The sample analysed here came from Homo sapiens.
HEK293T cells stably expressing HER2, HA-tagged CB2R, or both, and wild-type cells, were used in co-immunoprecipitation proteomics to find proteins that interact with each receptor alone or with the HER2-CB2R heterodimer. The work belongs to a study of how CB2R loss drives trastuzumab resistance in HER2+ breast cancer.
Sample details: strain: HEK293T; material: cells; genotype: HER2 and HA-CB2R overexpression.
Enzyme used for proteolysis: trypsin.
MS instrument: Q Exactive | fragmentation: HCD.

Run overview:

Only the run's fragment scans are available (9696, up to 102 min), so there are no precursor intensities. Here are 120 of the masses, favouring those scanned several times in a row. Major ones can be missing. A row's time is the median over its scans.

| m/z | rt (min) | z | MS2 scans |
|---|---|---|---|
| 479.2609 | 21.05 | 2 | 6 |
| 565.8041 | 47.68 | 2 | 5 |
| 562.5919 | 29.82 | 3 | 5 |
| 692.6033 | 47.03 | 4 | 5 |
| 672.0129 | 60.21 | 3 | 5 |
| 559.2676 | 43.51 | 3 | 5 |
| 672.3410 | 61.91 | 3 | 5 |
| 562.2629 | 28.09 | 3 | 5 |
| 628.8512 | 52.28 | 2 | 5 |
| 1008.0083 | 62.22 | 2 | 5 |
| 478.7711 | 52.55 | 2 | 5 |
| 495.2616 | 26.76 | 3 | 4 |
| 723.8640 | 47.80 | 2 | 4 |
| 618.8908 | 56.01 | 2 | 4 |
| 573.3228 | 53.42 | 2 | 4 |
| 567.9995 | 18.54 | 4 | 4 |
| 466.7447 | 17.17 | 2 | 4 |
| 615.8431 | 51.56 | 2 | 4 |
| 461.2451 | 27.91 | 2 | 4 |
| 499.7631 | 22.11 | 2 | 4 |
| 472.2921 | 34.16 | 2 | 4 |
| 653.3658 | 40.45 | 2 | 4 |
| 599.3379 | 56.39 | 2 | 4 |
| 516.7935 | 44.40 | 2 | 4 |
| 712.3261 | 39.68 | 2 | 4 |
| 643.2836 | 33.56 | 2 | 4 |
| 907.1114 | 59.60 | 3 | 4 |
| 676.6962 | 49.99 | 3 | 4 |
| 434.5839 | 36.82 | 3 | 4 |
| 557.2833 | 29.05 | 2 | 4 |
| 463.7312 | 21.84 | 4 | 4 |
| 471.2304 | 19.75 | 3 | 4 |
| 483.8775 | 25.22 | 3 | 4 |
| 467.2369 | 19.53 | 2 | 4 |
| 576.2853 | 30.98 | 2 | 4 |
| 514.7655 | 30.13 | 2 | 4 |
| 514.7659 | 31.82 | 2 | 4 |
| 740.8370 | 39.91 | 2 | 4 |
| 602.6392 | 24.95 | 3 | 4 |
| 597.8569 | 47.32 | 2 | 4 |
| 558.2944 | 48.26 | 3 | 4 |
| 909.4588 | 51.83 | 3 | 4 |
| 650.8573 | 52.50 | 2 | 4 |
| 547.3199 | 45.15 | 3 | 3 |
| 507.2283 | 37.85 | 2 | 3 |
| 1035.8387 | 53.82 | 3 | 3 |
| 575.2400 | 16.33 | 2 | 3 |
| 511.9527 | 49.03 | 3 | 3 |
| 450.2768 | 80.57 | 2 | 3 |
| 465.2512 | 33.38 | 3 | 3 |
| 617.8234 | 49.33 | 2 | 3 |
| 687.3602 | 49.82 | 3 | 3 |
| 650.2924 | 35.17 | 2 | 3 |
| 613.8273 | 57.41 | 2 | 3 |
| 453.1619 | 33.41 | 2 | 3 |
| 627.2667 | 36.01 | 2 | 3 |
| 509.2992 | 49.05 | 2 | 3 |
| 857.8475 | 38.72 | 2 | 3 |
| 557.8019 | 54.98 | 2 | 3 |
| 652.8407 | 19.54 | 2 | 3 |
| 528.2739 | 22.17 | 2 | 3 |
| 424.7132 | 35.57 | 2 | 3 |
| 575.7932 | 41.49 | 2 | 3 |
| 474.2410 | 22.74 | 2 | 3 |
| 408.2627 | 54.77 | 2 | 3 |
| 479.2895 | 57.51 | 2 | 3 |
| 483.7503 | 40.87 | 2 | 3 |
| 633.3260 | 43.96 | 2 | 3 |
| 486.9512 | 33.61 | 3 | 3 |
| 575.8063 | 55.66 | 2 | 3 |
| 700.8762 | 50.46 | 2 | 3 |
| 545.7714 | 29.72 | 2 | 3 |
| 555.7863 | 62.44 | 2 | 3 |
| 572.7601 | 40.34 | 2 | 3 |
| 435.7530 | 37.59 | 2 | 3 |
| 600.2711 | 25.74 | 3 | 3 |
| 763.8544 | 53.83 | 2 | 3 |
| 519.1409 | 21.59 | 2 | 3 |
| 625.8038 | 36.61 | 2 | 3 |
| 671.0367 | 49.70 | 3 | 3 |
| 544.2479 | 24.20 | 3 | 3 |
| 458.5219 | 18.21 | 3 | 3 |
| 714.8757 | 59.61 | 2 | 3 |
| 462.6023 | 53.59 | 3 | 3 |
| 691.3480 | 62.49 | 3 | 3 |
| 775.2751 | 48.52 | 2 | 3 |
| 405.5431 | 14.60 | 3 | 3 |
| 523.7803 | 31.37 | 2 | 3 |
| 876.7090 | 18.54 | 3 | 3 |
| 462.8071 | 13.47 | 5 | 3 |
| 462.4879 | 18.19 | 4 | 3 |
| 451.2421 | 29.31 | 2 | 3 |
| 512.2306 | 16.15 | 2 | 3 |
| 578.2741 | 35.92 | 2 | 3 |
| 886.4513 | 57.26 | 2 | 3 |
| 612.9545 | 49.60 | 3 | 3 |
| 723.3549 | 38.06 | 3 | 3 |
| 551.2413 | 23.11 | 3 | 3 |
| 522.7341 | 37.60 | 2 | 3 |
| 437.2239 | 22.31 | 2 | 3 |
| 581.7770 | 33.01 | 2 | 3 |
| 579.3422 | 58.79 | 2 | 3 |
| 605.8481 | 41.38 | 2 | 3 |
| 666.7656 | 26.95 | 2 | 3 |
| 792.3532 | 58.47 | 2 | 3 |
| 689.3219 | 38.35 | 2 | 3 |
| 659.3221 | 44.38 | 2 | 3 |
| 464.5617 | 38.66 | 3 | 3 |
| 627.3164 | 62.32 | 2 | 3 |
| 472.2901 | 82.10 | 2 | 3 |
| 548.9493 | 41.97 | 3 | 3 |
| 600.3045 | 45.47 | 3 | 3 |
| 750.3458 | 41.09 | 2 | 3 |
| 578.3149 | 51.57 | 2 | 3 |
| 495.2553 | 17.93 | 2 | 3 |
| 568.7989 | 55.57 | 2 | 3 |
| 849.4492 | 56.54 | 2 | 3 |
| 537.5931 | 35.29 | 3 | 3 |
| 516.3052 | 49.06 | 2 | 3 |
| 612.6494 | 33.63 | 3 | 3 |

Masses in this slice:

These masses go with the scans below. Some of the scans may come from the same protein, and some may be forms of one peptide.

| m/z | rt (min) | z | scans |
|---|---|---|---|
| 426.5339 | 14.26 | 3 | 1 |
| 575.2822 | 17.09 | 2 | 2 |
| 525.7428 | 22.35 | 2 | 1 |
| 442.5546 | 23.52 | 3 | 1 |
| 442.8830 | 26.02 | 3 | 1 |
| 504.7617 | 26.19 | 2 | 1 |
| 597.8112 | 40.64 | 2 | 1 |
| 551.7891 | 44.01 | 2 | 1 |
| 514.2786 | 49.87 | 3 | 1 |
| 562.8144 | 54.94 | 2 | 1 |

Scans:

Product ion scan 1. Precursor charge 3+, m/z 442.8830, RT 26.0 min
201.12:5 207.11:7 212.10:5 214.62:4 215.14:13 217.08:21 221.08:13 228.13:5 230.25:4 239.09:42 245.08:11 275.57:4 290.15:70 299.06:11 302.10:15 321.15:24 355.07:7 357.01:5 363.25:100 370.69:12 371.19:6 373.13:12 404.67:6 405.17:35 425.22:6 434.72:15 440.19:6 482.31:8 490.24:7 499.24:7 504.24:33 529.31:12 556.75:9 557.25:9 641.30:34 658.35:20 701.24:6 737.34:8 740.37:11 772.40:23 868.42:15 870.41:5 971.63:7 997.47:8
Identified fragments: b_2 215.14 | int TD 217.08 | int GAV 228.13 | int DE 245.08 | y_2 290.15 | int DEG 302.10 | y_5 2+ 321.15 | y_6 2+ 370.69 | int DEGA 373.13 | y_3 405.17 | y_8 2+ 434.72 | y_9-H2O 2+ 490.24 | y_9 2+ 499.24 | y_4 504.24 | y_10 2+ 556.75 | y_10 2+ iso1 557.25 | y_5 641.30 | y_6 740.37 | y_8 868.42 | y_9 997.47
Best candidate: LTDEGAVHVN(deam)DR [very high, 99%]
From: Protein transport protein Sec24B (SEC24B, O95487)

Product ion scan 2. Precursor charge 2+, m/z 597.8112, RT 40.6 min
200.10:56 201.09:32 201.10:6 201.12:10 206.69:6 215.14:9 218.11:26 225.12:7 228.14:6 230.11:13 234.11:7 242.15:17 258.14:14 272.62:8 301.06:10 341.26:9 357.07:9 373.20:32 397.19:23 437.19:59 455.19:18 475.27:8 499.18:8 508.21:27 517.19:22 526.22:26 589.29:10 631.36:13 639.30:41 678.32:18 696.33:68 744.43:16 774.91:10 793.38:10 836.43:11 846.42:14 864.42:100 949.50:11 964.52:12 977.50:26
Identified fragments: y_2-H2O 200.10 | y_2-NH3 201.09 | y_2 218.11 | int LQ 242.15 | b_8 2+ 397.19 | b_4 455.19 | b_5-H2O 508.21 | b_5 526.22 | precursor-NH3 2+ 589.29 | b_6 639.30 | b_7-H2O 678.32 | b_7 696.33 | b_8 793.38 | b_9-H2O 846.42 | b_9 864.42 | a_10 949.50 | y_10 964.52 | b_10 977.50
Best candidate: ETHSALGPALQA [very high, 99%]
From: Protein transport protein Sec24B (SEC24B, O95487)

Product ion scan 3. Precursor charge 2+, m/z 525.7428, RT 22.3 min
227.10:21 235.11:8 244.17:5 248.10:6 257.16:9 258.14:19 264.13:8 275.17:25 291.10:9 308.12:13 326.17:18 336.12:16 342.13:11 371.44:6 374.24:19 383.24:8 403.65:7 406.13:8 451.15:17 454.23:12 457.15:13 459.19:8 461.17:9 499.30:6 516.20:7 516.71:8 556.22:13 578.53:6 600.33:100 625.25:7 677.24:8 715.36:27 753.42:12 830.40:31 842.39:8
Identified fragments: int PE 227.10 | y_2-H2O 257.16 | y_2-NH3 258.14 | y_2 275.17 | a_2 308.12 | int PEV 326.17 | b_2 336.12 | int DPE 342.13 | y_3 374.24 | b_3 451.15 | int PEVQ 454.23 | int DDPE 457.15 | y_5 600.33 | b_5 677.24 | y_6 715.36 | y_7 830.40
Best candidate: (cam)-YDDPEVQK [high, 90%]
From: Stress-70 protein, mitochondrial (HSPA9, P38646)

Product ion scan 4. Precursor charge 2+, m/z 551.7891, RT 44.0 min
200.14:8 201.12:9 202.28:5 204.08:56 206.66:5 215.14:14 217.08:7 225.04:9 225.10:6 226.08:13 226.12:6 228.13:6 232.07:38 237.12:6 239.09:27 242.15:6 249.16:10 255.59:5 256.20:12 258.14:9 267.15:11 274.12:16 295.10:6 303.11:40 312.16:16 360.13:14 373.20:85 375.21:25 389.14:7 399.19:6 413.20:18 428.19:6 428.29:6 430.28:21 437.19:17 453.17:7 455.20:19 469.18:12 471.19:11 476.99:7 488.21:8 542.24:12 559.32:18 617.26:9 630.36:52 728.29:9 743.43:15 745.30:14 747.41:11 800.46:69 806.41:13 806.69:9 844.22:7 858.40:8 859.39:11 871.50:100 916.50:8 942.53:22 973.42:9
Identified fragments: a_2 204.08 | b_2 232.07 | int AGL 242.15 | b_3 303.11 | b_4 360.13 | y_4 430.28 | y_5 559.32 | y_6 630.36 | y_7 743.43 | y_8 800.46 | y_9 871.50 | y_10 942.53
Best candidate: C(cam)AAGLAELAAR [very high, 99%]
From: COP9 signalosome complex subunit 1 (GPS1, Q13098)

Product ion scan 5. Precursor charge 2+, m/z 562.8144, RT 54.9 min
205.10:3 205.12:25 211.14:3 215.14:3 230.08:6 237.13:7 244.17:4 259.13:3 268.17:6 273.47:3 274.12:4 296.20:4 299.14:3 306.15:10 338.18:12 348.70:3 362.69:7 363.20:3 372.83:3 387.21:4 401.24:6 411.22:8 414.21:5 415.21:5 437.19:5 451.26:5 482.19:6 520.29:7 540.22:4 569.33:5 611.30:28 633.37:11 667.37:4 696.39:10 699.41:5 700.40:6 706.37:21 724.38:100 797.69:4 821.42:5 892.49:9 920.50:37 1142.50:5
Identified fragments: y_2 205.12 | int LP 211.14 | int TL 215.14 | b_2 237.13 | int LC(cam) 274.12 | int PVV 296.20 | b_5 2+ 306.15 | b_3 338.18 | b_6 2+ 362.69 | int LC(cam)L 387.21 | y_4 401.24 | b_7 2+ 411.22 | b_4 451.26 | b_5 611.30 | a_6 696.39 | b_6-H2O 706.37 | b_6 724.38 | b_7 821.42 | b_8 920.50
Best candidate: VHTLC(cam)LPVVS [very high, 99%]
From: Protein transport protein Sec24B (SEC24B, O95487) (or a close relative)

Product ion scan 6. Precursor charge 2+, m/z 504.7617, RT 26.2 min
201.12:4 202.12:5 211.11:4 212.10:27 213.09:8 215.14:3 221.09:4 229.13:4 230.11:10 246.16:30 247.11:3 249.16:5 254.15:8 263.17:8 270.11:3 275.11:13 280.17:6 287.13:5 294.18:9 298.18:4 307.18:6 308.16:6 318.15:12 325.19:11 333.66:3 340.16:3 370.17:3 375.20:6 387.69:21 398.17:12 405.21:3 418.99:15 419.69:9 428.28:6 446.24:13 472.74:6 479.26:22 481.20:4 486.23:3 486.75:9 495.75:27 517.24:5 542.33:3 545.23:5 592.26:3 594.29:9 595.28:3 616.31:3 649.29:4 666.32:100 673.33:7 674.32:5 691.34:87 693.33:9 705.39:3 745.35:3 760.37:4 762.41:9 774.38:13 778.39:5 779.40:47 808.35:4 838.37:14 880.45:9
Identified fragments: a_2 202.12 | b_2-H2O 212.10 | b_2-NH3 213.09 | int TI 215.14 | int YG 221.09 | y_2-NH3 229.13 | b_2 230.11 | y_2 246.16 | b_3-H2O 325.19 | y_6 2+ 333.66 | y_3 375.20 | int IYGA 405.21 | y_4 446.24 | y_5-NH3 486.23 | precursor-H2O 2+ 495.75 | b_6-H2O 616.31 | y_6-NH3 649.29 | y_6 666.32 | b_7-H2O 745.35 | y_7 779.40 | y_8 880.45
Best candidate: QTIYGAEAR [very high, 99%]
From: Succinate dehydrogenase [ubiquinone] flavoprotein subunit, mitochondrial (SDHA, P31040)

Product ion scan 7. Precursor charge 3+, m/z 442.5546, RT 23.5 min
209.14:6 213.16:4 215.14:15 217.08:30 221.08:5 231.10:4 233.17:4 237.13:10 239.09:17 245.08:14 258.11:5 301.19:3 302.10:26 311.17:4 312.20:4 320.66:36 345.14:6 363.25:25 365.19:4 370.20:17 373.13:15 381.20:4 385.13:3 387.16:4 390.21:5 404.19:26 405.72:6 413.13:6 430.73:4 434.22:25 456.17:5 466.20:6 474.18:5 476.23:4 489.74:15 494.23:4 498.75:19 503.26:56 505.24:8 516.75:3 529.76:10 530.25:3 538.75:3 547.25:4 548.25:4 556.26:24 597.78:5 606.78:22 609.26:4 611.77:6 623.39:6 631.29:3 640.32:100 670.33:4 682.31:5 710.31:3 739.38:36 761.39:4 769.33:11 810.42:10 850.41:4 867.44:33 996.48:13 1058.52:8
Against scan 1, this peptide measures about 0.99 Da lighter. Shared peaks include that scan's b_2. Moved by the same mass, divided by the ion's charge: scan 1's y_3 to 404.19, y_4 to 503.26, y_5 to 640.32, y_5 2+ to 320.66, y_6 to 739.38.
Identified fragments: int VH-CO 209.14 | b_2 215.14 | int TD 217.08 | int VH 237.13 | int DE 245.08 | int EGA 258.11 | int DEG 302.10 | y_5 2+ 320.66 | int GAVH 365.19 | y_6 2+ 370.20 | int DEGA 373.13 | y_3-NH3 387.16 | y_3 404.19 | y_7 2+ 405.72 | y_8 2+ 434.22 | int HVND 466.20 | y_9-H2O 2+ 489.74 | y_9 2+ 498.75 | y_4 503.26 | y_10-H2O 2+ 547.25 | y_10 2+ 556.26 | y_11-H2O 2+ 597.78 | y_11 2+ 606.78 | y_5 640.32 | y_6 739.38 | y_7 810.42 | y_8-NH3 850.41 | y_8 867.44 | y_9 996.48
Best candidate: LTDEGAVHVNDR [very high, 99%]
From: Protein transport protein Sec24B (SEC24B, O95487)

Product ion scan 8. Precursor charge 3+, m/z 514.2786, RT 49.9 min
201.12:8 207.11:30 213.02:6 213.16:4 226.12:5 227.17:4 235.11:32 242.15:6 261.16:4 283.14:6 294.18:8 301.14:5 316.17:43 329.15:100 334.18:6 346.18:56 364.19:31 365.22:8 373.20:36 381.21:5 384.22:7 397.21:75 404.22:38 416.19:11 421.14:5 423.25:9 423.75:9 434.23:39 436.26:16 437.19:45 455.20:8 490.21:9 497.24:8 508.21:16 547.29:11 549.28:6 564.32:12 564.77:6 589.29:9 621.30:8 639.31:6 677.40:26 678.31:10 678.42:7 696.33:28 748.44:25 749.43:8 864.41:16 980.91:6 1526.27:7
Compared with scan 2, the neutral mass is about 346.21 Da heavier. Shared peaks include scan 2's b_4, b_6, b_7 and b_9. Moved by the same mass: that scan's y_2 to 564.32 (y_5 here).
Identified fragments: int GPA 226.12 | int ALG 242.15 | y_2 294.18 | y_3 365.22 | y_8 2+ 423.25 | y_8 2+ iso1 423.75 | y_4 436.26 | b_4 455.20 | b_5-H2O 508.21 | y_5-NH3 547.29 | y_5 564.32 | b_6-H2O 621.30 | b_6 639.31 | y_6 677.40 | b_7 696.33 | y_7 748.44 | b_9 864.41
Best candidate: ETHSALGPALQAAFK [very high, 99%]
From: Protein transport protein Sec24B (SEC24B, O95487)

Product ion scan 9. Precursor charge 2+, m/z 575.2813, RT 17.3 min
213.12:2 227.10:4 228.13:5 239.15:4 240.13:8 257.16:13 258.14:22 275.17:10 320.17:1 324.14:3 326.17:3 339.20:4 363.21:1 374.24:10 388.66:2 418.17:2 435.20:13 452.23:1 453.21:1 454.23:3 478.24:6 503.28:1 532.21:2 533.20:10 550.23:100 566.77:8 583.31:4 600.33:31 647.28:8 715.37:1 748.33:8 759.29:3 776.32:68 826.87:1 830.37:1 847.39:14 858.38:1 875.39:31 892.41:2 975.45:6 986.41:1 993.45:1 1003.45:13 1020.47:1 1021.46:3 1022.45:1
Compared with scan 3, the neutral mass is about 99.08 Da heavier. Shared peaks include scan 3's y_2, y_3, y_5 and y_6. Shifted by that mass: that scan's b_2 to 435.20 (b_3 here), b_3 to 550.23 (b_4 here), b_5 to 776.32 (b_6 here).
Identified fragments: int PE 227.10 | int VQ 228.13 | y_2-H2O 257.16 | y_2-NH3 258.14 | y_2 275.17 | b_2 320.17 | b_5 2+ 324.14 | int PEV 326.17 | y_3 374.24 | b_6 2+ 388.66 | b_3-NH3 418.17 | b_3 435.20 | int PEVQ 454.23 | y_4 503.28 | b_4-H2O 532.21 | b_4-NH3 533.20 | b_4 550.23 | precursor-NH3 2+ 566.77 | y_5-NH3 583.31 | y_5 600.33 | b_5 647.28 | y_6 715.37 | a_6 748.33 | b_6-NH3 759.29 | b_6 776.32 | a_7 847.39 | b_7 875.39 | a_8 975.45 | y_8 993.45 | b_8 1003.45
Best candidate: RYDDPEVQK [very high, 99%]
From: Stress-70 protein, mitochondrial (HSPA9, P38646)

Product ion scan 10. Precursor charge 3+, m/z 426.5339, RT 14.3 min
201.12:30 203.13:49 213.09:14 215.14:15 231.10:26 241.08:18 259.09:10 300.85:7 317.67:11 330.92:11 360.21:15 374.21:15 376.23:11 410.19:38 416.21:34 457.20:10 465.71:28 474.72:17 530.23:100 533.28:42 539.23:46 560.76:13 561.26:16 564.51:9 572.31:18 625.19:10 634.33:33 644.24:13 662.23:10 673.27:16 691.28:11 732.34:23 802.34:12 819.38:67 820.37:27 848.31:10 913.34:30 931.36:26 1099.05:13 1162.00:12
Identified fragments: b_2 201.12 | int EE-CO 231.10 | int EE-H2O 241.08 | int EE 259.09 | y_7 2+ 410.19 | y_4 416.21 | y_8-H2O 2+ 465.71 | y_8 2+ 474.72 | y_9-H2O 2+ 530.23 | y_9 2+ 539.23 | y_5 572.31 | y_6 732.34 | y_7-NH3 802.34 | y_7 819.38
Best candidate: SIEESC(cam)RPGDK [very high, 99%]
From: Succinate dehydrogenase [ubiquinone] flavoprotein subunit, mitochondrial (SDHA, P31040)

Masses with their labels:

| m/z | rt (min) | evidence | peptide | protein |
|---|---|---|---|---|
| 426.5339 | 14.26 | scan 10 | SIEESC(cam)RPGDK | SDHA |
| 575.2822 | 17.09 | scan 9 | RYDDPEVQK | HSPA9 |
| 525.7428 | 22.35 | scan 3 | (cam)-YDDPEVQK | HSPA9 |
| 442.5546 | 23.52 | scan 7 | LTDEGAVHVNDR | SEC24B |
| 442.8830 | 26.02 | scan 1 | LTDEGAVHVN(deam)DR | SEC24B |
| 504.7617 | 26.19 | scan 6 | QTIYGAEAR | SDHA |
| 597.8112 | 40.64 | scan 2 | ETHSALGPALQA | SEC24B |
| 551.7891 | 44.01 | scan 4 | C(cam)AAGLAELAAR | GPS1 |
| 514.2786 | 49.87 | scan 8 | ETHSALGPALQAAFK | SEC24B |
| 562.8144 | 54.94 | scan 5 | VHTLC(cam)LPVVS | SEC24B (or a close relative) |

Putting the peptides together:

- Scans 1, 2, 5, 7 and 8: 4 peptides of Protein transport protein Sec24B (SEC24B, O95487). These scans cover residues 785-799, 995-1004 and 1127-1138 of its 1268 residues. 1 of the peptides could also come from a close relative.
- Scans 3 and 9: 2 peptides of Stress-70 protein, mitochondrial (HSPA9, P38646). These scans cover residues 127-135 of its 679 residues.
- Scans 6 and 10: 2 peptides of Succinate dehydrogenase [ubiquinone] flavoprotein subunit, mitochondrial (SDHA, P31040). These scans cover residues 470-480 and 577-585 of its 664 residues.